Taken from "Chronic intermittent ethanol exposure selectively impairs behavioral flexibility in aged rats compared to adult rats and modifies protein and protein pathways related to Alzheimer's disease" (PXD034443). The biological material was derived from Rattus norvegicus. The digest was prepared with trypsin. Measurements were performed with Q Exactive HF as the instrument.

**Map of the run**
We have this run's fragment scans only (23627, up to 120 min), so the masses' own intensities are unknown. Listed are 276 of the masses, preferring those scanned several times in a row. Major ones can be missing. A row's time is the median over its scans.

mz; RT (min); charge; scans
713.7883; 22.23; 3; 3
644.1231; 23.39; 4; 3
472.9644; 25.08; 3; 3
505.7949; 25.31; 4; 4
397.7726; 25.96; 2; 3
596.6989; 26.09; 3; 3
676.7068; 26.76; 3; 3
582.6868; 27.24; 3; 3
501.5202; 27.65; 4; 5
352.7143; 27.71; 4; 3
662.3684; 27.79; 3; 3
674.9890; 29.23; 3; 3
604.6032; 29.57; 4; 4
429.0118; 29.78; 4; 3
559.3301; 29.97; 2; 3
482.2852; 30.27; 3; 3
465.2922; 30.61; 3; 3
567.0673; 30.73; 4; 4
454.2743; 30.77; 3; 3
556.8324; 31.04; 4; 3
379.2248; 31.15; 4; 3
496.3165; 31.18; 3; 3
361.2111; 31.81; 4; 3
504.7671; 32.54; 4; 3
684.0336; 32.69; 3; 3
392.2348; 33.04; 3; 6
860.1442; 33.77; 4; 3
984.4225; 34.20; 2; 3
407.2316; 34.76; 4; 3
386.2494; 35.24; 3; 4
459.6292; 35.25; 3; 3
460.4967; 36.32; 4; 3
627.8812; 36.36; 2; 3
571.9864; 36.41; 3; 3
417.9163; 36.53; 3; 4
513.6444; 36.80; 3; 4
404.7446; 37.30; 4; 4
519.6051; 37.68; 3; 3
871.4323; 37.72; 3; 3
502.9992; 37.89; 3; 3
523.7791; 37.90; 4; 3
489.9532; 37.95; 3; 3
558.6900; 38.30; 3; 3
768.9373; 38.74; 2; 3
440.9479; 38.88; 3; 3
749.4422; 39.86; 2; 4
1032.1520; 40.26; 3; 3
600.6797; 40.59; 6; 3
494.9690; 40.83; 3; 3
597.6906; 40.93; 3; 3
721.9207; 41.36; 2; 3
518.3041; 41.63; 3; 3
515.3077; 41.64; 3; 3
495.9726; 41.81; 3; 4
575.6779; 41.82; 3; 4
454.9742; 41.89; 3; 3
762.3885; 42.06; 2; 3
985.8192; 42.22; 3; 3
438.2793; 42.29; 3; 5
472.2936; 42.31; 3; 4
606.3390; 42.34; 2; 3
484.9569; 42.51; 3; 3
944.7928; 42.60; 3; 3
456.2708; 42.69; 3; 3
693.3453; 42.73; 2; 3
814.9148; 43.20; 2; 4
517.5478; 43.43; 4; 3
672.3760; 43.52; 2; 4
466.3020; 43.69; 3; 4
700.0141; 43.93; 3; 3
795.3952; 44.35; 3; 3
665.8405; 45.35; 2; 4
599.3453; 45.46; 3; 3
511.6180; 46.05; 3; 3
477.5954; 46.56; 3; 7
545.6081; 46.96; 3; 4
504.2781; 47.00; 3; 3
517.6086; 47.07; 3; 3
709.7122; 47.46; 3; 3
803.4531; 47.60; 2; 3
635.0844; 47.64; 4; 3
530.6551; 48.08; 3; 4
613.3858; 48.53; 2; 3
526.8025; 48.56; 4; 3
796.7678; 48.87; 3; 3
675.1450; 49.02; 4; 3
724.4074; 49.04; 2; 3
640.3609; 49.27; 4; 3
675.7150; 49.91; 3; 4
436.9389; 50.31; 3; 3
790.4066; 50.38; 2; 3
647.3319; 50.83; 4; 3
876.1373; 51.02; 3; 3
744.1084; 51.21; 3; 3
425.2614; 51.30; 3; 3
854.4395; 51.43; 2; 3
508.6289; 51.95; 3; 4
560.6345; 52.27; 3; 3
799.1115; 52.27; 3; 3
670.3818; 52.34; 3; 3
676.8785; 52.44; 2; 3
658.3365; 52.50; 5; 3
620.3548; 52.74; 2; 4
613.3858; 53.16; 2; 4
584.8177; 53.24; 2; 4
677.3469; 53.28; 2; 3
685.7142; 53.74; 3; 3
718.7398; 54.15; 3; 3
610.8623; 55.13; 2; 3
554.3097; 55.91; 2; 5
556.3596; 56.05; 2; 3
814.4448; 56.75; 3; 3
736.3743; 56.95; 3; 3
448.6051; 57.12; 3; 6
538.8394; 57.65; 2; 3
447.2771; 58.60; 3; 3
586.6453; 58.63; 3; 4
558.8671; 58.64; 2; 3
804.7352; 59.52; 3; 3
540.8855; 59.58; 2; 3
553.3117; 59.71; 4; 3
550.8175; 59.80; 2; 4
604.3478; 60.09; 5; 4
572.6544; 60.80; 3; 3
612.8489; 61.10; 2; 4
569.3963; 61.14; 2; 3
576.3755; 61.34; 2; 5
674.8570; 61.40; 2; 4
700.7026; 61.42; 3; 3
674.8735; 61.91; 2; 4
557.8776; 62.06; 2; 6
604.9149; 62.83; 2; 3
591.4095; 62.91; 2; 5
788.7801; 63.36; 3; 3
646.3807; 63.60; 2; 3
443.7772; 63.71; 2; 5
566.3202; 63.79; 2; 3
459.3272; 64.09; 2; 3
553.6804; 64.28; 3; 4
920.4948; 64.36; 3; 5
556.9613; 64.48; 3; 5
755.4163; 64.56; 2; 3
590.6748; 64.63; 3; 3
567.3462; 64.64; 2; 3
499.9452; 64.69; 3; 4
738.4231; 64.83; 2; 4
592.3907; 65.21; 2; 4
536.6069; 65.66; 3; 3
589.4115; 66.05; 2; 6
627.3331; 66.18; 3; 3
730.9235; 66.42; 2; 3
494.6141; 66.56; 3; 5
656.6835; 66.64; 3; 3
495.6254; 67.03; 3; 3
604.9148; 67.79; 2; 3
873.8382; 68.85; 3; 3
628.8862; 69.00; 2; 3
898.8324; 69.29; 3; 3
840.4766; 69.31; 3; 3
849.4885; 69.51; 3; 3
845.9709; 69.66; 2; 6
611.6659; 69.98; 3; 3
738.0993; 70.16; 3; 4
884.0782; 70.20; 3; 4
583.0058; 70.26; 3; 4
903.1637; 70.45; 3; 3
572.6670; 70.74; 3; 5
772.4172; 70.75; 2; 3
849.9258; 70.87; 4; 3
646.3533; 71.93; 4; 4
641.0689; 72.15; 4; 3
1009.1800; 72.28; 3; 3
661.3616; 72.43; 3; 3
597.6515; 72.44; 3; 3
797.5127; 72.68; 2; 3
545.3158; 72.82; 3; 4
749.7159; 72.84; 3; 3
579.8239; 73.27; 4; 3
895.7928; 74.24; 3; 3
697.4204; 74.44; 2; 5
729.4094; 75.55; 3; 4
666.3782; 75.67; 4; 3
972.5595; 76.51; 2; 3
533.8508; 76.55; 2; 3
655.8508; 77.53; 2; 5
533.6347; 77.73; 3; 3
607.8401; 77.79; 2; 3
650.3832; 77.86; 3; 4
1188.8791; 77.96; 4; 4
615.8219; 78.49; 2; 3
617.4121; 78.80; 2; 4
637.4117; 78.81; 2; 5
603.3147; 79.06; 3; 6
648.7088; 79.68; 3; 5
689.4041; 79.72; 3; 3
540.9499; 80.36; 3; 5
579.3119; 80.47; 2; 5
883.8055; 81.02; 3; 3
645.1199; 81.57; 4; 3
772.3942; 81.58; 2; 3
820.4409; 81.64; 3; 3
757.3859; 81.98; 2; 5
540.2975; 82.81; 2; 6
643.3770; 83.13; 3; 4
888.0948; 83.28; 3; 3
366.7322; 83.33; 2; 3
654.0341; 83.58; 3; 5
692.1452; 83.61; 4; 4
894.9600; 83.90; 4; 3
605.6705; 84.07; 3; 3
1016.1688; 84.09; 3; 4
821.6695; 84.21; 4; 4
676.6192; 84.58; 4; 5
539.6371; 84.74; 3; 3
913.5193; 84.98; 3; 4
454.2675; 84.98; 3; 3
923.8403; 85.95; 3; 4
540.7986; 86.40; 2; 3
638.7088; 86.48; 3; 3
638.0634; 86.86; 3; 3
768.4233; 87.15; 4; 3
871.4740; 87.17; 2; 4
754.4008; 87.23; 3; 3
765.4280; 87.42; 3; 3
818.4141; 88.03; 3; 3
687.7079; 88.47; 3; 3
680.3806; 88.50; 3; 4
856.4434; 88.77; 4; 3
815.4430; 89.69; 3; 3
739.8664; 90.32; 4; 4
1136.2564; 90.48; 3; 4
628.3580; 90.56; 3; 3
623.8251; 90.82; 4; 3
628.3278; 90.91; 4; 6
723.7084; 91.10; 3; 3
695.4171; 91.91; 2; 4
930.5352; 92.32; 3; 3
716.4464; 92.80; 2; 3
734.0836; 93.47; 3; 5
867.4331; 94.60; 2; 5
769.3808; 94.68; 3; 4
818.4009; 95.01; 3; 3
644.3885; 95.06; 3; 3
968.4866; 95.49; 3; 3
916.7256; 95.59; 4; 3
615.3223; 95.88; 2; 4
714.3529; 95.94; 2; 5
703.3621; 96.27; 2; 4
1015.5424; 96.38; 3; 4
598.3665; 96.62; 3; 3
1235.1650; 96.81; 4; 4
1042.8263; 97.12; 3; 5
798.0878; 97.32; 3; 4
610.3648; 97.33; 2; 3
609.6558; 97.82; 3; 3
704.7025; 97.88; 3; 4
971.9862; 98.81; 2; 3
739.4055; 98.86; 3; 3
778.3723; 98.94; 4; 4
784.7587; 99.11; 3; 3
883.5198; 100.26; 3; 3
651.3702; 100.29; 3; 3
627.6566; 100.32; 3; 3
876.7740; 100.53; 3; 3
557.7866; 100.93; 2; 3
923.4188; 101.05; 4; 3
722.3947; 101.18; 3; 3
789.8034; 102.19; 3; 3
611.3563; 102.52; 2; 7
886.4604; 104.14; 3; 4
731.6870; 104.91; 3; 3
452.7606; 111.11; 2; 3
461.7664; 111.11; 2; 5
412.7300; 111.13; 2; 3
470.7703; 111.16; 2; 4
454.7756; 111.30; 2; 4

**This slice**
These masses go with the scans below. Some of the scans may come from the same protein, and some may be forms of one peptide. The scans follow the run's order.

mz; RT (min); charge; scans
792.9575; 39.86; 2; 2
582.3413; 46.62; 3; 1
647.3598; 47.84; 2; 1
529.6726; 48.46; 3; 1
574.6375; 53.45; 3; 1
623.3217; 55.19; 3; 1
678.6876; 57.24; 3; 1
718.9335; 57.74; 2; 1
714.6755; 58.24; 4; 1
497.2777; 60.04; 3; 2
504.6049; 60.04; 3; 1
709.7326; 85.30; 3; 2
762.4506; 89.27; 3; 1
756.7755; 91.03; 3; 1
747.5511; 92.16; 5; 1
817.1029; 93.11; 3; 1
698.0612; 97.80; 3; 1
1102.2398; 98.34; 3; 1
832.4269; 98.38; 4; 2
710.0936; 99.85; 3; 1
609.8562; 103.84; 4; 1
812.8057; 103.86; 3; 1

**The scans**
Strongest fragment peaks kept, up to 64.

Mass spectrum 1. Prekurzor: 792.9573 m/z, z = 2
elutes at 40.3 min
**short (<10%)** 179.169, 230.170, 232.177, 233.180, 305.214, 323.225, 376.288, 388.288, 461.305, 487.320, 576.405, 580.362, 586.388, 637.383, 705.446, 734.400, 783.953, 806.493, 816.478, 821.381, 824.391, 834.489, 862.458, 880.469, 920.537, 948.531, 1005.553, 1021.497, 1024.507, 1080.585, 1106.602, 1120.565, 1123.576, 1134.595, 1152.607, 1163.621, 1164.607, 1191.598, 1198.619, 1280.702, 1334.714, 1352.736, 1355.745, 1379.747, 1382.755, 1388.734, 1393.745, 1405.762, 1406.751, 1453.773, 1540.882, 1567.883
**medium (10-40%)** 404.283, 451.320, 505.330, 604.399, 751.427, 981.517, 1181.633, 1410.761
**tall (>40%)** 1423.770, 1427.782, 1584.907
Proposed sequence: (tmtpro)-VTVTENGEK(tmtpro)
Probability: 99%
From: RCG32973 (Fbll1, A6HDI9)
Identified fragments: 305.214: intact tag | 376.288: a1 | 404.283: b1 | 451.320: y1 | 487.320: b2-H2O | 505.330: b2 | 576.405: a3 | 580.362: y2 | 586.388: b3-H2O | 604.399: b3 | 637.383: y3 | 705.446: b4 | 734.400: y4-NH3 | 751.427: y4 | 783.953: parent-H2O^2 | 806.493: a5 | 816.478: b5-H2O | 834.489: b5 | 862.458: y5-H2O | 880.469: y5 | 920.537: a6 | 948.531: b6 | 981.517: y6 | 1005.553: b7 | 1080.585: y7 | 1106.602: a8 | 1134.595: b8 | 1163.621: y8-H2O | 1164.607: y8-NH3 | 1181.633: y8 | 1584.907: parent

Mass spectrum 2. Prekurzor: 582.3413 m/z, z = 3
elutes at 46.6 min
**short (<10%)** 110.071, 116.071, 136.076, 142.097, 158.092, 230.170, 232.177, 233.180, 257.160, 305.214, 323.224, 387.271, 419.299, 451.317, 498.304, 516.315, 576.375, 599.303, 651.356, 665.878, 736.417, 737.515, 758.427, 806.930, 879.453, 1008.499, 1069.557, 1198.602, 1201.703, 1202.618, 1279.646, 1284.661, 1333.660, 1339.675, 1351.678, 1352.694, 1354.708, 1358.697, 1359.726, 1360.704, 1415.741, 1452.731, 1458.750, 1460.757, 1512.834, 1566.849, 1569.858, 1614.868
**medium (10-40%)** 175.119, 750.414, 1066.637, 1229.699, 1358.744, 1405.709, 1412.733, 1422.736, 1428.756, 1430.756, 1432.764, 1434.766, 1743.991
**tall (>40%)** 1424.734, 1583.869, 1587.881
Proposed sequence: (tmtpro)-K(tmtpro)EEAYELVR
Probability: 99%
From: N(alpha)-acetyltransferase 15, NatA auxiliary subunit (Naa15, D3ZD89)
Identified fragments: 136.076: immonium Y | 158.092: y1-NH3 | 175.119: y1 | 257.160: y2-NH3 | 305.214: intact tag | 387.271: y3 | 498.304: b3^2 | 516.315: y4 | 736.417: b7^2 | 737.515: b1 | 750.414: y6 | 879.453: y7 | 1008.499: y8 | 1066.637: b4 | 1201.703: a5 | 1229.699: b5 | 1358.744: b6

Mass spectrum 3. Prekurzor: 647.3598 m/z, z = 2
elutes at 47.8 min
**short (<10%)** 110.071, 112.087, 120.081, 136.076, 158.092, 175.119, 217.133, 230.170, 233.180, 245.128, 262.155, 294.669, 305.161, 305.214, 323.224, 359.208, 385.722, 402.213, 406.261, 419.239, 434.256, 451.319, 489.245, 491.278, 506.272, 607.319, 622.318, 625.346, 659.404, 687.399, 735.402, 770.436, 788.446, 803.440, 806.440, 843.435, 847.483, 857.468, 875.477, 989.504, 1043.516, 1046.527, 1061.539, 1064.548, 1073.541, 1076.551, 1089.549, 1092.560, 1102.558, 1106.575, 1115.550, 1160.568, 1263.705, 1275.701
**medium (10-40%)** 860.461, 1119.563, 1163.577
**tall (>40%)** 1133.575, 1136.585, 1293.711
Proposed sequence: (tmtpro)-EGPVTSPFR
Probability: 99%
From: Serine/threonine-protein kinase WNK1 (Wnk1, Q9JIH7)
Identified fragments: 112.087: immonium R-NH3 | 120.081: immonium F | 158.092: y1-NH3 | 175.119: y1 | 245.128: y4-NH3^2 | 305.161: y2-NH3 | 305.214: intact tag | 402.213: y3-NH3 | 406.261: a1 | 419.239: y3 | 434.256: b1 | 489.245: y4-NH3 | 491.278: b2 | 506.272: y4 | 607.319: y5 | 659.404: a4 | 687.399: b4 | 770.436: b5-H2O | 788.446: b5 | 803.440: y7 | 843.435: y8-NH3 | 847.483: a6 | 857.468: b6-H2O | 860.461: y8 | 875.477: b6 | 1293.711: parent

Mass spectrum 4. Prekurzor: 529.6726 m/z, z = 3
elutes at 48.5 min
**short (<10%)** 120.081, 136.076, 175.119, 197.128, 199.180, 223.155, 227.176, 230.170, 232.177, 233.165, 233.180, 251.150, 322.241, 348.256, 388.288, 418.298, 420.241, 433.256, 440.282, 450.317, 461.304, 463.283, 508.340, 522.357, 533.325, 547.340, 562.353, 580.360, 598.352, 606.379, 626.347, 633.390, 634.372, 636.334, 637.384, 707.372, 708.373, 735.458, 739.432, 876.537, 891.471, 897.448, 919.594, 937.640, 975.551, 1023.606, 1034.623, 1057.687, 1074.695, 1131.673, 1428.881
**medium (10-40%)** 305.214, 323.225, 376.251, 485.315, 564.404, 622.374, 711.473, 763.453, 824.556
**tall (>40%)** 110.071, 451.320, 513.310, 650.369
Proposed sequence: (tmtpro)-AHHILFLK(tmtpro)
Probability: 99%
From: Antigen peptide transporter 1 (Tap1, P36370)
Identified fragments: 110.071: immonium H | 120.081: immonium F | 199.180: internal-IL-CO | 223.155: internal-HI-CO | 227.176: internal-IL | 251.150: internal-HI | 305.214: intact tag | 348.256: a1 | 376.251: b1 | 451.320: y1 | 485.315: a2 | 513.310: b2 | 564.404: y2 | 606.379: y7^2 | 622.374: a3 | 650.369: b3 | 711.473: y3 | 735.458: a4 | 763.453: b4 | 824.556: y4 | 876.537: b5 | 937.640: y5 | 1023.606: b6 | 1074.695: y6

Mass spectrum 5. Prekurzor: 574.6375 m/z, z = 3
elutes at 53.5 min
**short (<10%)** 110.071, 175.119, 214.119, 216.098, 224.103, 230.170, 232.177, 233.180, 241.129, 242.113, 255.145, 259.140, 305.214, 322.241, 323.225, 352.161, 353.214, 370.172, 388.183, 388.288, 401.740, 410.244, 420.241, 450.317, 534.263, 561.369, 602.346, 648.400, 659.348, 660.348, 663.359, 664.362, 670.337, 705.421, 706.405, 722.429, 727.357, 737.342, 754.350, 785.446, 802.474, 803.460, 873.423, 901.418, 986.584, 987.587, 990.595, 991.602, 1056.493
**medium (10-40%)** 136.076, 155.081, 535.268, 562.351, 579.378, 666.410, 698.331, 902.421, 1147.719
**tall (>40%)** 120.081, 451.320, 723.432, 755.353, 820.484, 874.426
Proposed sequence: (tmtpro)-DDYGFPGSQK(tmtpro)
Probability: 99%
From: Serine/threonine-protein kinase WNK1 (Wnk1, Q9JIH7)
Identified fragments: 120.081: immonium F | 136.076: immonium Y | 155.081: internal-PG | 216.098: internal-SQ | 224.103: internal-PGS-H2O | 242.113: internal-PGS | 305.214: intact tag | 353.214: y4-H2O^2 | 370.172: internal-PGSQ | 401.740: y5-H2O^2 | 420.241: b1 | 451.320: y1 | 535.268: b2 | 561.369: y2-H2O | 562.351: y2-NH3 | 579.378: y2 | 648.400: y3-H2O | 666.410: y3 | 670.337: a3 | 698.331: b3 | 705.421: y4-H2O | 706.405: y4-NH3 | 723.432: y4 | 727.357: a4 | 737.342: b4-H2O | 755.353: b4 | 802.474: y5-H2O | 803.460: y5-NH3 | 820.484: y5 | 874.426: a5 | 902.421: b5 | 1056.493: b7

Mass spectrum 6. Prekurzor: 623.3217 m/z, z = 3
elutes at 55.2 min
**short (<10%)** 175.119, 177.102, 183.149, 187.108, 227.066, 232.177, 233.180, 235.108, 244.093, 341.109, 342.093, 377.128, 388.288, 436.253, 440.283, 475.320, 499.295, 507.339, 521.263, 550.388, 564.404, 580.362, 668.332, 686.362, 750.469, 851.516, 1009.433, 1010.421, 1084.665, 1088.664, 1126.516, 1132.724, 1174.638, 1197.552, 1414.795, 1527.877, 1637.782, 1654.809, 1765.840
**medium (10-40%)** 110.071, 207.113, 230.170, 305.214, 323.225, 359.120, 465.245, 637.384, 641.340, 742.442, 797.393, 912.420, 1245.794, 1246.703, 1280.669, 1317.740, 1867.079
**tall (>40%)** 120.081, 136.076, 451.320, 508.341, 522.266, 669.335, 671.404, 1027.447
Proposed sequence: (tmtpro)-C(cam)GFQDDVAYGK(tmtpro)
Probability: 99%
From: Unconventional myosin-Id (Myo1d, Q63357)
Identified fragments: 120.081: immonium F | 136.076: immonium Y | 207.113: internal-AY-CO | 235.108: internal-AY | 244.093: internal-QD | 305.214: intact tag | 359.120: internal-QDD | 451.320: y1 | 465.245: b1 | 508.341: y2 | 522.266: b2 | 641.340: a3 | 669.335: b3 | 671.404: y3 | 742.442: y4 | 797.393: b4 | 912.420: b5 | 1009.433: b6-H2O | 1010.421: b6-NH3 | 1027.447: b6 | 1126.516: b7 | 1197.552: b8

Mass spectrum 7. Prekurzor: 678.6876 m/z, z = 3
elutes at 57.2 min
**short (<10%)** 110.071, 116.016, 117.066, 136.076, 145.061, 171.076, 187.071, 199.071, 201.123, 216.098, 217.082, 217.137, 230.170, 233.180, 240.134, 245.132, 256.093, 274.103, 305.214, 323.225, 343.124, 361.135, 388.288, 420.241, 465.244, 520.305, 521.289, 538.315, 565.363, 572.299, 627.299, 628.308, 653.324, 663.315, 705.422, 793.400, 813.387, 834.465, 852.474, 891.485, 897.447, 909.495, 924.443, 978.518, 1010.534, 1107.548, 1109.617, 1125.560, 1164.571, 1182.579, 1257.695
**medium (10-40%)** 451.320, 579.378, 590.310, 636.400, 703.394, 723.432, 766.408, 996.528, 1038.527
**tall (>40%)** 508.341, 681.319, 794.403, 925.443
Proposed sequence: (tmtpro)-DTC(cam)IMISGESGAGK(tmtpro)
Probability: 99%
From: Unconventional myosin-Id (Myo1d, Q63357)
Identified fragments: 117.066: internal-SG-CO | 145.061: internal-SG | 187.071: internal-GE | 199.071: internal-ES-H2O | 201.123: internal-IS | 216.098: internal-SGA | 217.082: internal-ES | 217.137: internal-IM-CO | 245.132: internal-IM | 256.093: internal-SGE-H2O | 274.103: internal-SGE | 305.214: intact tag | 361.135: internal-SGES | 420.241: b1 | 451.320: y1 | 508.341: y2 | 521.289: b2 | 579.378: y3 | 636.400: y4 | 653.324: a3 | 663.315: b3-H2O | 681.319: b3 | 705.422: y5-H2O | 723.432: y5 | 766.408: a4 | 794.403: b4 | 834.465: y6-H2O | 852.474: y6 | 891.485: y7-H2O | 897.447: a5 | 909.495: y7 | 925.443: b5 | 978.518: y8-H2O | 996.528: y8 | 1010.534: a6 | 1038.527: b6 | 1107.548: b7-H2O | 1109.617: y9 | 1125.560: b7 | 1164.571: b8-H2O | 1182.579: b8

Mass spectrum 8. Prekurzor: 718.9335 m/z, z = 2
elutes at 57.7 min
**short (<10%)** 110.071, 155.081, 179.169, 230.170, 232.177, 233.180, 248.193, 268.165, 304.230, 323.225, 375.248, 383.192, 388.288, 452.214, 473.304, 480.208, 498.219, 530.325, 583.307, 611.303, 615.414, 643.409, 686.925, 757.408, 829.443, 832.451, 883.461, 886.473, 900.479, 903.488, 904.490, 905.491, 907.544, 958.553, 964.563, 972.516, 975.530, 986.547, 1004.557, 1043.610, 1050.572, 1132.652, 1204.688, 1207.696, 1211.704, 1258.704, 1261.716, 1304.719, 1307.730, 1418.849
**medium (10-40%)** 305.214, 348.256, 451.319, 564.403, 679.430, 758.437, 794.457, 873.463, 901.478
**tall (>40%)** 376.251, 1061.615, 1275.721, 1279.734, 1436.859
Proposed sequence: (tmtpro)-APGIDDIK(tmtpro)
Probability: 99%
From: Serine/threonine-protein kinase WNK1 (Wnk1, Q9JIH7)
Identified fragments: 155.081: internal-PG | 268.165: internal-PGI | 305.214: intact tag | 348.256: a1 | 376.251: b1 | 383.192: internal-PGID | 451.319: y1 | 473.304: b2 | 498.219: internal-PGIDD | 530.325: b3 | 564.403: y2 | 611.303: internal-PGIDDI | 615.414: a4 | 643.409: b4 | 679.430: y3 | 758.437: b5 | 794.457: y4 | 873.463: b6 | 907.544: y5 | 958.553: a7 | 964.563: y6 | 986.547: b7 | 1043.610: y7-H2O | 1061.615: y7 | 1436.859: parent

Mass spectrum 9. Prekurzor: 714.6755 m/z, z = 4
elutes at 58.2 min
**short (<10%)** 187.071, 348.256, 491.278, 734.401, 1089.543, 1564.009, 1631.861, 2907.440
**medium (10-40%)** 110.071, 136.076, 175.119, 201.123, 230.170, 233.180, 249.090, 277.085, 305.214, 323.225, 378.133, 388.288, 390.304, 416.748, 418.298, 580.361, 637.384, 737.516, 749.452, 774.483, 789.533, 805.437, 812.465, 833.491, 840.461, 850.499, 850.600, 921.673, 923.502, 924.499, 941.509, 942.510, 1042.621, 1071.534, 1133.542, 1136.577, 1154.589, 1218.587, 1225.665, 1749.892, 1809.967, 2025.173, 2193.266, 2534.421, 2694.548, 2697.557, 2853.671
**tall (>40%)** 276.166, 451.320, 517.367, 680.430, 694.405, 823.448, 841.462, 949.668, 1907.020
Proposed sequence: (tmtpro)-K(tmtpro)LVPPFK(tmtpro)PQVTSETDTR
Probability: 90%
From: RAC-gamma serine/threonine-protein kinase (Akt3, Q63484)
Identified fragments: 175.119: y1 | 276.166: y2 | 305.214: intact tag | 737.516: b1 | 850.600: b2 | 921.673: a3 | 949.668: b3 | 1133.542: y10 | 1809.967: y13 | 1907.020: y14
Apparently also in the isolation window: (tmtpro)-IVYC(cam)TM(ox)EVEGGEK(tmtpro), 3+, precursor 713.70. Ions: 451.320: y1 | 517.367: b2 | 580.361: y2 | 637.384: y3 | 680.430: b3 | 694.405: y4 | 823.448: y5 | 840.461: b4 | 941.509: b5

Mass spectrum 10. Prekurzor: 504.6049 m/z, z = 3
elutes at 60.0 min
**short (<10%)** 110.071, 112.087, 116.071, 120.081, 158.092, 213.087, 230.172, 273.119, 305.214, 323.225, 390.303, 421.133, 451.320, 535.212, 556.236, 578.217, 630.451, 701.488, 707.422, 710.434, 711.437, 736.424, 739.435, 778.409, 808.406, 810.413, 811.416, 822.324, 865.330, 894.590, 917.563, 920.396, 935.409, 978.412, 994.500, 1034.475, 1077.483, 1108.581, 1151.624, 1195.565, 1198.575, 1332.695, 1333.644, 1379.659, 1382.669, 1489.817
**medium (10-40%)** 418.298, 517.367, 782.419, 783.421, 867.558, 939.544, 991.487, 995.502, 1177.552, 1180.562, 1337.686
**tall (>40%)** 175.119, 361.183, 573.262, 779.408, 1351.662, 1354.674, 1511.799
Proposed sequence: (tmtpro)-IVLATDPDADR with a sodium ion in place of a proton (+21.982 Da); the site is not settled
Probability: 90%
From: RCG40012, isoform CRA_a (Pgm2l1, A6I6M0)
Identified fragments: 112.087: immonium R-NH3 | 158.092: y1-NH3 | 175.119: y1 | 273.119: y2-NH3 | 305.214: intact tag | 361.183: y3 | 390.303: a1 | 418.298: b1 | 421.133: internal-D(na)PDA | 517.367: b2 | 556.236: y5-NH3 | 573.262: y5 | 630.451: b3 | 701.488: b4 | 865.330: y8-NH3 | 939.544: b6 | 978.412: y9-NH3 | 1077.483: y10-NH3 | 1151.624: b8 | 1337.686: b10 | 1511.799: parent

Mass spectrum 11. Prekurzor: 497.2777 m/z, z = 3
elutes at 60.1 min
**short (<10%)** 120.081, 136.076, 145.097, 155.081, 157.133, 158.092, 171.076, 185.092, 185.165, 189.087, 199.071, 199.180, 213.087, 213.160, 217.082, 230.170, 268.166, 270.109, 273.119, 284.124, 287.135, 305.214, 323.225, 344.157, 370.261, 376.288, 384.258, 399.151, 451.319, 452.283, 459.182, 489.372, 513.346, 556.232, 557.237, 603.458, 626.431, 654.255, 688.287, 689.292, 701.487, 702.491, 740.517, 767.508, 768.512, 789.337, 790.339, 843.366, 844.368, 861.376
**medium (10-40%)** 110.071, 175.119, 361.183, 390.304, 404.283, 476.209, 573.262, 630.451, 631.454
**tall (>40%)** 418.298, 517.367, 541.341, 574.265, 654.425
Relative to scan 10, the neutral mass is about 21.98 Da lighter. The peaks in common include that scan's b1, b2, b3, b4, y1, y3 and y5.
Proposed sequence: (tmtpro)-IVLATDPDADR
Probability: 99%
From: RCG40012, isoform CRA_a (Pgm2l1, A6I6M0)
Identified fragments: 158.092: y1-NH3 | 175.119: y1 | 273.119: y2-NH3 | 284.124: internal-PDA | 287.135: y5^2 | 305.214: intact tag | 344.157: y3-NH3 | 361.183: y3 | 390.304: a1 | 399.151: internal-DPDA | 418.298: b1 | 459.182: y4-NH3 | 476.209: y4 | 489.372: a2 | 517.367: b2 | 556.232: y5-NH3 | 573.262: y5 | 630.451: b3 | 688.287: y6 | 701.487: b4 | 789.337: y7

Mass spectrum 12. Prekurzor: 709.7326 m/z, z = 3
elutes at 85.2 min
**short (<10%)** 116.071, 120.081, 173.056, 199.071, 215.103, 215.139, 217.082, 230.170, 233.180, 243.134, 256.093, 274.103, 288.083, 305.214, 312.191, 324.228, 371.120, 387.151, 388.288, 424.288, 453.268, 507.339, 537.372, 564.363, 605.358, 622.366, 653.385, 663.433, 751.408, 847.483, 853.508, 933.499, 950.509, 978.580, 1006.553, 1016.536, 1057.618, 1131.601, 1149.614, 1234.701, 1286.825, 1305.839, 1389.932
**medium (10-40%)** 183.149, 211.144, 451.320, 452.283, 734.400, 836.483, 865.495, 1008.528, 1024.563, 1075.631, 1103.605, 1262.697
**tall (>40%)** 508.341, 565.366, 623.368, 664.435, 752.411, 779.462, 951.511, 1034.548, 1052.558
Proposed sequence: (tmtpro)-FIVDGDTPLIEN(deam)GK(tmtpro)
Probability: 99%
From: Unconventional myosin-Id (Myo1d, Q63357)
Identified fragments: 120.081: immonium F | 173.056: internal-DG | 183.149: internal-PL-CO | 199.071: internal-DT-H2O | 211.144: internal-PL | 215.103: internal-VD | 215.139: internal-IE-CO | 217.082: internal-DT | 243.134: internal-IE | 256.093: internal-GDT-H2O | 274.103: internal-GDT | 288.083: internal-DGD | 305.214: intact tag | 312.191: y3^2 | 324.228: internal-PLI | 387.151: internal-VDGD | 424.288: a1 | 451.320: y1 | 452.283: b1 | 453.268: internal-PLIE | 508.341: y2 | 537.372: a2 | 565.366: b2 | 605.358: y3-H2O | 623.368: y3 | 664.435: b3 | 734.400: y4-H2O | 752.411: y4 | 779.462: b4 | 836.483: b5 | 847.483: y5-H2O | 865.495: y5 | 933.499: b6-H2O | 951.511: b6 | 978.580: y6 | 1024.563: a7 | 1034.548: b7-H2O | 1052.558: b7 | 1057.618: y7-H2O | 1075.631: y7 | 1131.601: b8-H2O | 1149.614: b8 | 1234.701: a9 | 1262.697: b9

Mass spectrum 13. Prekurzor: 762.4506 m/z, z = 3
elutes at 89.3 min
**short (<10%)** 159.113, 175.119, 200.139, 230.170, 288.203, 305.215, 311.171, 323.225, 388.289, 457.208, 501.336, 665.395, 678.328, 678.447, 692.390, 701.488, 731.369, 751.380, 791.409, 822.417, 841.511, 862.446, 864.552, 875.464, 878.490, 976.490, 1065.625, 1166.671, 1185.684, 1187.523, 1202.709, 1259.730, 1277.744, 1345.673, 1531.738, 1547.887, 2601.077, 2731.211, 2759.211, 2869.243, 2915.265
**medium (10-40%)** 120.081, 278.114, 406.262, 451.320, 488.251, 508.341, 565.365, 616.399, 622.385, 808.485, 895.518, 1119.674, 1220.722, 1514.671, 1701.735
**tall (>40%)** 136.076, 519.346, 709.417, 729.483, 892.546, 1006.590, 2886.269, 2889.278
Proposed sequence: (tmtpro)-TIPLYNLTGLSVSNGK(tmtpro)
Probability: 99%
From: Unconventional myosin-Id (Myo1d, Q63357)
Identified fragments: 136.076: immonium Y | 278.114: internal-YN | 305.215: intact tag | 406.262: b1 | 451.320: y1 | 488.251: internal-PLYN | 501.336: b2-H2O | 508.341: y2 | 519.346: b2 | 616.399: b3 | 622.385: y3 | 692.390: y4-NH3 | 701.488: a4 | 709.417: y4 | 729.483: b4 | 808.485: y5 | 864.552: a5 | 878.490: y6-NH3 | 892.546: b5 | 895.518: y6 | 1006.590: b6 | 1065.625: y8 | 1119.674: b7 | 1166.671: y9 | 1202.709: b8-H2O | 1220.722: b8 | 1259.730: b9-H2O | 1277.744: b9

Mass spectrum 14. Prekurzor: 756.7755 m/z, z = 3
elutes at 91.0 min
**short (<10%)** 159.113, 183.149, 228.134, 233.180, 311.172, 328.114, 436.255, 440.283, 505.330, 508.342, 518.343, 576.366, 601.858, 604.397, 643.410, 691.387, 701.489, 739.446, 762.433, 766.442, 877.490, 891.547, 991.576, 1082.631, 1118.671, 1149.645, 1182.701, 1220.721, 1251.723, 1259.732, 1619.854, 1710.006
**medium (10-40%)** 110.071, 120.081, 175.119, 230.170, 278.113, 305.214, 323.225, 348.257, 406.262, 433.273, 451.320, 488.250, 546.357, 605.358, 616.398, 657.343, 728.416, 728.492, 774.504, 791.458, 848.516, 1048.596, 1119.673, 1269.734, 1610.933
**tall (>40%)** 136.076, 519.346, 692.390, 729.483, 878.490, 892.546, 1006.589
Against scan 13, the neutral mass is about 17.03 Da lighter. Shared peaks include that scan's b3, b4, b5, b6, b7, b8, y1 and y2. Moved by the same mass: that scan's y3 to 605.358, y4 to 692.390, y5 to 791.458, y6 to 878.490, y8 to 1048.596.
Proposed sequence: (tmtpro)-TIPLYNLTGLSVSN(-nh3)GK(tmtpro)
Probability: 75%
Close rivals: anything else (prob. 25%)
From: Unconventional myosin-Id (Myo1d, Q63357), if the peptide is right
Identified fragments: 136.076: immonium Y | 228.134: internal-NL | 278.113: internal-YN | 305.214: intact tag | 406.262: b1 | 451.320: y1 | 488.250: internal-PLYN | 508.342: y2 | 519.346: b2 | 605.358: y3 | 616.398: b3 | 692.390: y4 | 701.489: a4 | 729.483: b4 | 791.458: y5 | 878.490: y6 | 892.546: b5 | 991.576: y7 | 1006.589: b6 | 1048.596: y8 | 1119.673: b7 | 1149.645: y9 | 1220.721: b8 | 1259.732: b9-H2O

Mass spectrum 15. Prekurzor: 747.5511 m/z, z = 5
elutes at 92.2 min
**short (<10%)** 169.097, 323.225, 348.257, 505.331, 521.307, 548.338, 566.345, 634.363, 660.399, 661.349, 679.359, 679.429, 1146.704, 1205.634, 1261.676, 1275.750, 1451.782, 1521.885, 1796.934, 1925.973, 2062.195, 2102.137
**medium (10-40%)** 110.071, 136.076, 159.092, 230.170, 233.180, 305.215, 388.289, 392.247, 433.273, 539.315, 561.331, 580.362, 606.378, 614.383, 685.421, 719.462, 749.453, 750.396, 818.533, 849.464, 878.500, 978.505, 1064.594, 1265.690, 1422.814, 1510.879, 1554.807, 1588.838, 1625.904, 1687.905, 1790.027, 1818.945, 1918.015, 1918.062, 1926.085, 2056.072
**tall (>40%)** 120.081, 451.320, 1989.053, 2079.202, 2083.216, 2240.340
Proposed sequence: (tmtpro)-EGTSAVENLNEMQC(cam)MWFQTEC(cam)AQAYK(tmtpro)
Probability: 90%
From: N(alpha)-acetyltransferase 15, NatA auxiliary subunit (Naa15, D3ZD89)
Identified fragments: 120.081: immonium F | 136.076: immonium Y | 159.092: immonium W | 305.215: intact tag | 451.320: y1 | 614.383: y2 | 661.349: b4-H2O | 679.359: b4 | 685.421: y3 | 750.396: b5 | 849.464: b6 | 978.505: b7 | 1205.634: b9

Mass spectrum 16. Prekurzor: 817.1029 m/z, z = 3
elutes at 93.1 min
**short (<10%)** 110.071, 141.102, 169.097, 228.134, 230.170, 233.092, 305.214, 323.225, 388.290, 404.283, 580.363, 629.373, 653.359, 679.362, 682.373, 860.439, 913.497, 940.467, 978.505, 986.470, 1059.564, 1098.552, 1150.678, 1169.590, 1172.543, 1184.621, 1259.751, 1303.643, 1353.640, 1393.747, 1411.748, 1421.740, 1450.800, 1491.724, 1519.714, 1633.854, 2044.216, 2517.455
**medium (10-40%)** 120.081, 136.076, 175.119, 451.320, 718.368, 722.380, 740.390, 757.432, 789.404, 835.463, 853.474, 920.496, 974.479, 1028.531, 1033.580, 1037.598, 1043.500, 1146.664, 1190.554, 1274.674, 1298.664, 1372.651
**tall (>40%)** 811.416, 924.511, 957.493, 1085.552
Proposed sequence: (tmtpro)-VDYEYSELLLYQNQVLR
Probability: 99%
From: N(alpha)-acetyltransferase 15, NatA auxiliary subunit (Naa15, D3ZD89)
Identified fragments: 136.076: immonium Y | 175.119: y1 | 305.214: intact tag | 404.283: b1 | 629.373: y5 | 682.373: b3 | 757.432: y6 | 811.416: b4 | 920.496: y7 | 957.493: y15-NH3^2 | 974.479: b5 | 1033.580: y8 | 1043.500: b6-H2O | 1146.664: y9 | 1172.543: b7-H2O | 1190.554: b7 | 1259.751: y10 | 1303.643: b8

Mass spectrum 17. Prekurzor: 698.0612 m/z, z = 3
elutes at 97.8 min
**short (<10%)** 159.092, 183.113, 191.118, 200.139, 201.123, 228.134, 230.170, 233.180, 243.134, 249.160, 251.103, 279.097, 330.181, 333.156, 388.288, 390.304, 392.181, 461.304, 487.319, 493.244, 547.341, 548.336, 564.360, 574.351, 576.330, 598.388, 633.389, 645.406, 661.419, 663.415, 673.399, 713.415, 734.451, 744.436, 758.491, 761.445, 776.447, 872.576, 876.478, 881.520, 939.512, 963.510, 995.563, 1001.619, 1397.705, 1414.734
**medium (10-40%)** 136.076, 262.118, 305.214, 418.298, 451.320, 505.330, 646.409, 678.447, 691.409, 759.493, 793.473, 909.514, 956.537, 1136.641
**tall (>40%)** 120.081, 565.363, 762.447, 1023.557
Proposed sequence: (tmtpro)-LSWAFNLYDLNK(tmtpro)
Probability: 99%
From: A-type potassium channel modulatory protein KCNIP2 (Kcnip2, Q9JM59)
Identified fragments: 120.081: immonium F | 136.076: immonium Y | 159.092: immonium W | 200.139: internal-NL-CO | 228.134: internal-NL | 251.103: internal-YD-CO | 262.118: internal-FN | 279.097: internal-YD | 305.214: intact tag | 333.156: internal-AFN | 390.304: a1 | 392.181: internal-LYD | 418.298: b1 | 451.320: y1 | 487.319: b2-H2O | 505.330: b2 | 548.336: y2-NH3 | 565.363: y2 | 661.419: y3-NH3 | 663.415: a3 | 673.399: b3-H2O | 678.447: y3 | 691.409: b3 | 734.451: a4 | 744.436: b4-H2O | 762.447: b4 | 776.447: y4-NH3 | 793.473: y4 | 881.520: a5 | 909.514: b5 | 939.512: y5-NH3 | 956.537: y5 | 995.563: a6 | 1023.557: b6 | 1136.641: b7 | 1397.705: b9-NH3 | 1414.734: b9

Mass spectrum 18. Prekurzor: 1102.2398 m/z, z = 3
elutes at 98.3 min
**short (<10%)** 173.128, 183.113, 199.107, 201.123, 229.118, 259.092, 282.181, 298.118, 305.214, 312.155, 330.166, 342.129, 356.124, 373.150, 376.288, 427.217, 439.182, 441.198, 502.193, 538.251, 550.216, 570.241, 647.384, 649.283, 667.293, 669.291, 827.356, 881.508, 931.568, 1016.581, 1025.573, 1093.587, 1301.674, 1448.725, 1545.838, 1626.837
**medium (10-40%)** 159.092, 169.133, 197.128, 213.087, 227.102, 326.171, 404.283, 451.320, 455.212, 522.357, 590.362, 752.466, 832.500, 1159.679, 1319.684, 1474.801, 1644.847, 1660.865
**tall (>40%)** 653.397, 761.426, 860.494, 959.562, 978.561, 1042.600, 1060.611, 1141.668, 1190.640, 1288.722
Proposed sequence: (tmtpro)-VWGNVVTVEWADPVEEPDPEVMAK(tmtpro)
Probability: 99%
From: Heterogeneous nuclear ribonucleoprotein Q (Hnrnpr, Q566E4)
Identified fragments: 159.092: immonium W | 169.133: internal-PV-CO | 173.128: internal-VT-CO | 183.113: internal-VT-H2O | 197.128: internal-PV | 199.107: internal-EP-CO | 201.123: internal-VT | 213.087: internal-DP | 227.102: internal-EP | 229.118: internal-VE | 259.092: internal-EE | 305.214: intact tag | 312.155: internal-DPV | 326.171: internal-PVE | 330.166: internal-TVE | 342.129: internal-EPD | 373.150: internal-WAD | 376.288: a1 | 404.283: b1 | 439.182: internal-EPDP | 441.198: internal-DPVE | 451.320: y1 | 455.212: internal-PVEE | 502.193: internal-EWAD | 522.357: y2 | 538.251: internal-PDPEV | 590.362: b2 | 647.384: b3 | 653.397: y3 | 667.293: internal-PVEEPD | 669.291: internal-PDPEVM | 752.466: y4 | 761.426: b4 | 832.500: a5 | 860.494: b5 | 881.508: y5 | 931.568: a6 | 959.562: b6 | 978.561: y6 | 1042.600: b7-H2O | 1060.611: b7 | 1093.587: y7 | 1141.668: b8-H2O | 1159.679: b8 | 1190.640: y8 | 1288.722: b9 | 1301.674: y9-H2O | 1319.684: y9 | 1448.725: y10 | 1474.801: b10 | 1545.838: b11 | 1626.837: y12-H2O | 1644.847: y12 | 1660.865: b12

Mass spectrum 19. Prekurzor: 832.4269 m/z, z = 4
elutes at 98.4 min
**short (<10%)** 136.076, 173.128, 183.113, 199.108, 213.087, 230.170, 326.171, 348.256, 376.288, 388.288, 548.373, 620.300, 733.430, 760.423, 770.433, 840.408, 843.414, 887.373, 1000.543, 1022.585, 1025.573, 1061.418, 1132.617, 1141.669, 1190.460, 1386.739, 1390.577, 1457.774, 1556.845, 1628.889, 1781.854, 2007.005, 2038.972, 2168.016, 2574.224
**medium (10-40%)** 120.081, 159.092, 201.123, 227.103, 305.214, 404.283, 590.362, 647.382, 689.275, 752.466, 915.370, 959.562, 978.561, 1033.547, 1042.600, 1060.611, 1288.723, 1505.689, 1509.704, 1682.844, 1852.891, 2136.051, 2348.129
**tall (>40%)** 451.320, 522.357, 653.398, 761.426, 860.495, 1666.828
Compared with scan 18, this peptide measures about 21.98 Da heavier. The peaks in common include scan 18's b5, b6, b7, b9, y1, y2, y3 and y4. Shifted by that mass: that scan's y6 to 1000.543, y12 to 1666.828.
Proposed sequence: (tmtpro)-VWGNVVTVEWADPVEEPDPEVMAK(tmtpro) + a sodium ion in place of a proton (+21.982 Da) (site open)
Probability: 90%
From: Heterogeneous nuclear ribonucleoprotein Q (Hnrnpr, Q566E4)
Identified fragments: 159.092: immonium W | 173.128: internal-VT-CO | 183.113: internal-VT-H2O | 199.108: internal-EP-CO | 201.123: internal-VT | 213.087: internal-DP | 227.103: internal-EP | 305.214: intact tag | 326.171: internal-PVE | 376.288: a1 | 404.283: b1 | 451.320: y1 | 522.357: y2 | 590.362: b2 | 647.382: b3 | 653.398: y3 | 733.430: a4 | 752.466: y4 | 761.426: b4 | 860.495: b5 | 959.562: b6 | 1000.543: y6 | 1042.600: b7-H2O | 1060.611: b7 | 1141.669: b8-H2O | 1288.723: b9 | 1457.774: b10-NH3 | 1666.828: y12 | 1781.854: y13 | 1852.891: y14 | 2038.972: y15 | 2168.016: y16

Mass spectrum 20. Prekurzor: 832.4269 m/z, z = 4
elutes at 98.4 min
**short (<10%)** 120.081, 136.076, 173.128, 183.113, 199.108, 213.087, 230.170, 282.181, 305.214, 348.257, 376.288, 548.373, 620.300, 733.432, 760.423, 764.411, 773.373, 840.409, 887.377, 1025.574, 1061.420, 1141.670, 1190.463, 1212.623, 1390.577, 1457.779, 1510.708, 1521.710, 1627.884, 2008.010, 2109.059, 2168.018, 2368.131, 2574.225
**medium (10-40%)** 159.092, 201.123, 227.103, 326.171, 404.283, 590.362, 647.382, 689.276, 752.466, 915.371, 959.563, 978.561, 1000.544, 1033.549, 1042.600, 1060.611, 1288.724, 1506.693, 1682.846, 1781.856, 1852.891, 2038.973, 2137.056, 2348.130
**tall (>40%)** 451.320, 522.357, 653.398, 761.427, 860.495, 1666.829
Same precursor as scan 19 and at about the same time. A modification may sit on another residue here, which would move the fragments between the two sites. Shared peaks include scan 19's y2, y3, y4, y12, y13, y14, y15 and y16.
Proposed sequence: (tmtpro)-VWGNVVTVEWADPVEEPDPEVMAK(tmtpro) with a sodium ion in place of a proton (+21.982 Da) (unlocalised)
Probability: 90%
From: Heterogeneous nuclear ribonucleoprotein Q (Hnrnpr, Q566E4)
Identified fragments: 159.092: immonium W | 173.128: internal-VT-CO | 183.113: internal-VT-H2O | 199.108: internal-PE-CO | 201.123: internal-VT | 213.087: internal-DP | 227.103: internal-PE | 305.214: intact tag | 326.171: internal-PVE | 376.288: a1 | 404.283: b1 | 451.320: y1 | 522.357: y2 | 590.362: b2 | 647.382: b3 | 653.398: y3 | 689.276: internal-PVEE(na)PD | 733.432: a4 | 752.466: y4 | 761.427: b4 | 860.495: b5 | 959.563: b6 | 978.561: y6 | 1042.600: b7-H2O | 1060.611: b7 | 1141.670: b8-H2O | 1288.724: b9 | 1457.779: b10-NH3 | 1666.829: y12 | 1781.856: y13 | 1852.891: y14 | 2038.973: y15 | 2109.059: a16 | 2137.056: b16 | 2168.018: y16 | 2368.131: y18

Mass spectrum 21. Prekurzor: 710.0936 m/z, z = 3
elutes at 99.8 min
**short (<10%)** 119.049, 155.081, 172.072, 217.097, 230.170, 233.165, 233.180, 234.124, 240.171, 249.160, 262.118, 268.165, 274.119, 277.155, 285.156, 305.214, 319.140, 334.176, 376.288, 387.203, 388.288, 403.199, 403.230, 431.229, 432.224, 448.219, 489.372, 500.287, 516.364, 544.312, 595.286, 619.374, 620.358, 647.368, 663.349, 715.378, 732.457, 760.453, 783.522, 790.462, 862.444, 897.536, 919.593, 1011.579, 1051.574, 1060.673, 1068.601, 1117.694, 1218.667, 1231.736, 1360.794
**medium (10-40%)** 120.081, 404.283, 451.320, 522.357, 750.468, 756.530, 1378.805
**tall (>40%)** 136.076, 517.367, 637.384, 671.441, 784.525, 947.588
Proposed sequence: (tmtpro)-VLPGLYLGNFIDAK(tmtpro)
Probability: 99%
From: Dual specificity protein phosphatase 15 (Dusp15, B4F7B7)
Identified fragments: 120.081: immonium F | 136.076: immonium Y | 155.081: internal-PG | 172.072: internal-GN | 234.124: internal-NF-CO | 249.160: internal-LY-CO | 262.118: internal-NF | 268.165: internal-LPG | 277.155: internal-LY | 285.156: internal-LGN | 305.214: intact tag | 319.140: internal-GNF | 334.176: internal-GLY | 376.288: a1 | 404.283: b1 | 431.229: internal-PGLY | 432.224: internal-LGNF | 448.219: internal-YLGN | 451.320: y1 | 489.372: a2 | 517.367: b2 | 522.357: y2 | 544.312: internal-PGLYL | 619.374: y3-H2O | 620.358: y3-NH3 | 637.384: y3 | 671.441: b4 | 732.457: y4-H2O | 750.468: y4 | 756.530: a5 | 784.525: b5 | 897.536: y5 | 919.593: a6 | 947.588: b6 | 1011.579: y6 | 1051.574: y7-NH3 | 1060.673: b7 | 1068.601: y7 | 1117.694: b8 | 1231.736: b9 | 1360.794: b10-H2O | 1378.805: b10

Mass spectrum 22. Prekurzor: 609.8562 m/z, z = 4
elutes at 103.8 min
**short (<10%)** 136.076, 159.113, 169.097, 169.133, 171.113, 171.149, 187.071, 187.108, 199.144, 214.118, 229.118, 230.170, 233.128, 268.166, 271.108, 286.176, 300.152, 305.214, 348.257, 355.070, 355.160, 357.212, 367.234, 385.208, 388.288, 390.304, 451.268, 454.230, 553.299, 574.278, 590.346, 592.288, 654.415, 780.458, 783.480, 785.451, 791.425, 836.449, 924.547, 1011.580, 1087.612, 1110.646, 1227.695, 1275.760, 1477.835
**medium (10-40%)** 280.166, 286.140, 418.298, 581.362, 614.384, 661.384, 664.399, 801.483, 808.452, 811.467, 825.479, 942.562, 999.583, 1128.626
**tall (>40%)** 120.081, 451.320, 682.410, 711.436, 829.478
Proposed sequence: (tmtpro)-IYTFIGEVVVSVNPYK(tmtpro)
Probability: 99%
From: Unconventional myosin-Id (Myo1d, Q63357)
Identified fragments: 120.081: immonium F | 136.076: immonium Y | 159.113: internal-VS-CO | 169.097: internal-VS-H2O | 171.113: internal-IG | 171.149: internal-VV-CO | 187.071: internal-GE | 187.108: internal-VS | 199.144: internal-VV | 214.118: internal-VN | 229.118: internal-EV | 268.166: internal-VVS-H2O | 286.140: internal-GEV | 286.176: internal-VVS | 305.214: intact tag | 385.208: internal-GEVV | 390.304: a1 | 418.298: b1 | 451.320: y1 | 581.362: b2 | 614.384: y2 | 654.415: a3 | 664.399: b3-H2O | 682.410: b3 | 711.436: y3 | 801.483: a4 | 808.452: y4-NH3 | 811.467: b4-H2O | 825.479: y4 | 829.478: b4 | 924.547: y5 | 942.562: b5 | 999.583: b6 | 1011.580: y6 | 1110.646: y7 | 1128.626: b7 | 1227.695: b8 | 1477.835: y11-NH3

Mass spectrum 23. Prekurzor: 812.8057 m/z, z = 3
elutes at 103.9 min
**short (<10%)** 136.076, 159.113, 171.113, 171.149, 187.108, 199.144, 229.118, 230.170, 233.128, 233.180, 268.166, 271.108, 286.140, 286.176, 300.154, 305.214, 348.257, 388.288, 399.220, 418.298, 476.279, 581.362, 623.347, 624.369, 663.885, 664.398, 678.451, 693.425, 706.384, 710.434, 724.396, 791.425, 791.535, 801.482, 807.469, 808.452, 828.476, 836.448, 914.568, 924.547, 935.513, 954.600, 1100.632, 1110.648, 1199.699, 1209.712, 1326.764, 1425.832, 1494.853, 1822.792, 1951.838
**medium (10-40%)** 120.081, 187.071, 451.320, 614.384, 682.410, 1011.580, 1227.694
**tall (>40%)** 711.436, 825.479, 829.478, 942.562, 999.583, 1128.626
Same neutral mass as scan 22, in a different charge state and at about the same time. Shared peaks include that scan's b8, y1, y2, y3, y4, y5, y6 and y7.
Proposed sequence: (tmtpro)-IYTFIGEVVVSVNPYK(tmtpro)
Probability: 99%
From: Unconventional myosin-Id (Myo1d, Q63357)
Identified fragments: 120.081: immonium F | 136.076: immonium Y | 159.113: internal-VS-CO | 171.113: internal-IG | 171.149: internal-VV-CO | 187.071: internal-GE | 187.108: internal-VS | 199.144: internal-VV | 229.118: internal-EV | 268.166: internal-VVS-H2O | 286.140: internal-GEV | 286.176: internal-VVS | 300.154: internal-IGE | 305.214: intact tag | 418.298: b1 | 451.320: y1 | 581.362: b2 | 614.384: y2 | 664.398: b3-H2O | 682.410: b3 | 693.425: y3-H2O | 711.436: y3 | 801.482: a4 | 807.469: y4-H2O | 808.452: y4-NH3 | 825.479: y4 | 829.478: b4 | 914.568: a5 | 924.547: y5 | 942.562: b5 | 999.583: b6 | 1011.580: y6 | 1100.632: a7 | 1110.648: y7 | 1128.626: b7 | 1199.699: a8 | 1209.712: y8 | 1227.694: b8 | 1326.764: b9 | 1425.832: b10 | 1494.853: y11

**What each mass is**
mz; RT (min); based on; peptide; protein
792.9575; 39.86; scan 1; (tmtpro)-VTVTENGEK(tmtpro); Fbll1
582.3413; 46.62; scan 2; (tmtpro)-K(tmtpro)EEAYELVR; Naa15
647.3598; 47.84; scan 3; (tmtpro)-EGPVTSPFR; Wnk1
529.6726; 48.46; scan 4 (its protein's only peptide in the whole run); (tmtpro)-AHHILFLK(tmtpro); Tap1 (rests on one peptide)
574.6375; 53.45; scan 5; (tmtpro)-DDYGFPGSQK(tmtpro); Wnk1
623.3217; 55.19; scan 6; (tmtpro)-C(cam)GFQDDVAYGK(tmtpro); Myo1d
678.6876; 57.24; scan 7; (tmtpro)-DTC(cam)IMISGESGAGK(tmtpro); Myo1d
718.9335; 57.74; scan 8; (tmtpro)-APGIDDIK(tmtpro); Wnk1
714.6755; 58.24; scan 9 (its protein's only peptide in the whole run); (tmtpro)-K(tmtpro)LVPPFK(tmtpro)PQVTSETDTR; Akt3 (rests on one peptide)
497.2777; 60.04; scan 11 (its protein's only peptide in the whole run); (tmtpro)-IVLATDPDADR; Pgm2l1 (rests on one peptide)
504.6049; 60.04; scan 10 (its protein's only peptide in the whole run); (tmtpro)-IVLATDPDADR plus a sodium ion in place of a proton (+21.982 Da), site not determined; Pgm2l1 (rests on one peptide)
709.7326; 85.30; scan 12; (tmtpro)-FIVDGDTPLIEN(deam)GK(tmtpro); Myo1d
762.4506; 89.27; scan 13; (tmtpro)-TIPLYNLTGLSVSNGK(tmtpro); Myo1d
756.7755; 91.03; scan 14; (tmtpro)-TIPLYNLTGLSVSN(-nh3)GK(tmtpro) (uncertain); Myo1d, if the peptide is right
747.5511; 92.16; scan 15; (tmtpro)-EGTSAVENLNEMQC(cam)MWFQTEC(cam)AQAYK(tmtpro); Naa15
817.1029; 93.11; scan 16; (tmtpro)-VDYEYSELLLYQNQVLR; Naa15
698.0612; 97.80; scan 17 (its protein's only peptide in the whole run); (tmtpro)-LSWAFNLYDLNK(tmtpro); Kcnip2 (rests on one peptide)
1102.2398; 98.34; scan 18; (tmtpro)-VWGNVVTVEWADPVEEPDPEVMAK(tmtpro); Hnrnpr
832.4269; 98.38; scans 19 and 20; (tmtpro)-VWGNVVTVEWADPVEEPDPEVMAK(tmtpro) with a sodium ion in place of a proton (+21.982 Da) (unlocalised); Hnrnpr
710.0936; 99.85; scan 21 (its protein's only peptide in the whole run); (tmtpro)-VLPGLYLGNFIDAK(tmtpro); Dusp15 (rests on one peptide)
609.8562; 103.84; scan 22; (tmtpro)-IYTFIGEVVVSVNPYK(tmtpro); Myo1d
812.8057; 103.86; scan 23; (tmtpro)-IYTFIGEVVVSVNPYK(tmtpro); Myo1d

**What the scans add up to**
- Scans 2, 15 and 16: 3 peptides of N(alpha)-acetyltransferase 15, NatA auxiliary subunit (Naa15, D3ZD89). These scans cover residues 62-70, 185-201 and 471-496 of its 865 residues.
- Scans 3, 5 and 8: 3 peptides of Serine/threonine-protein kinase WNK1 (Wnk1, Q9JIH7). These scans cover residues 959-968, 1389-1396 and 1718-1726 of its 2126 residues.
- Scans 6, 7, 12, 13, 22 and 23: 5 peptides of Unconventional myosin-Id (Myo1d, Q63357). These scans cover residues 38-53, 95-108, 282-295, 666-676 and 898-913 of its 1006 residues. Scan 14 may belong here too.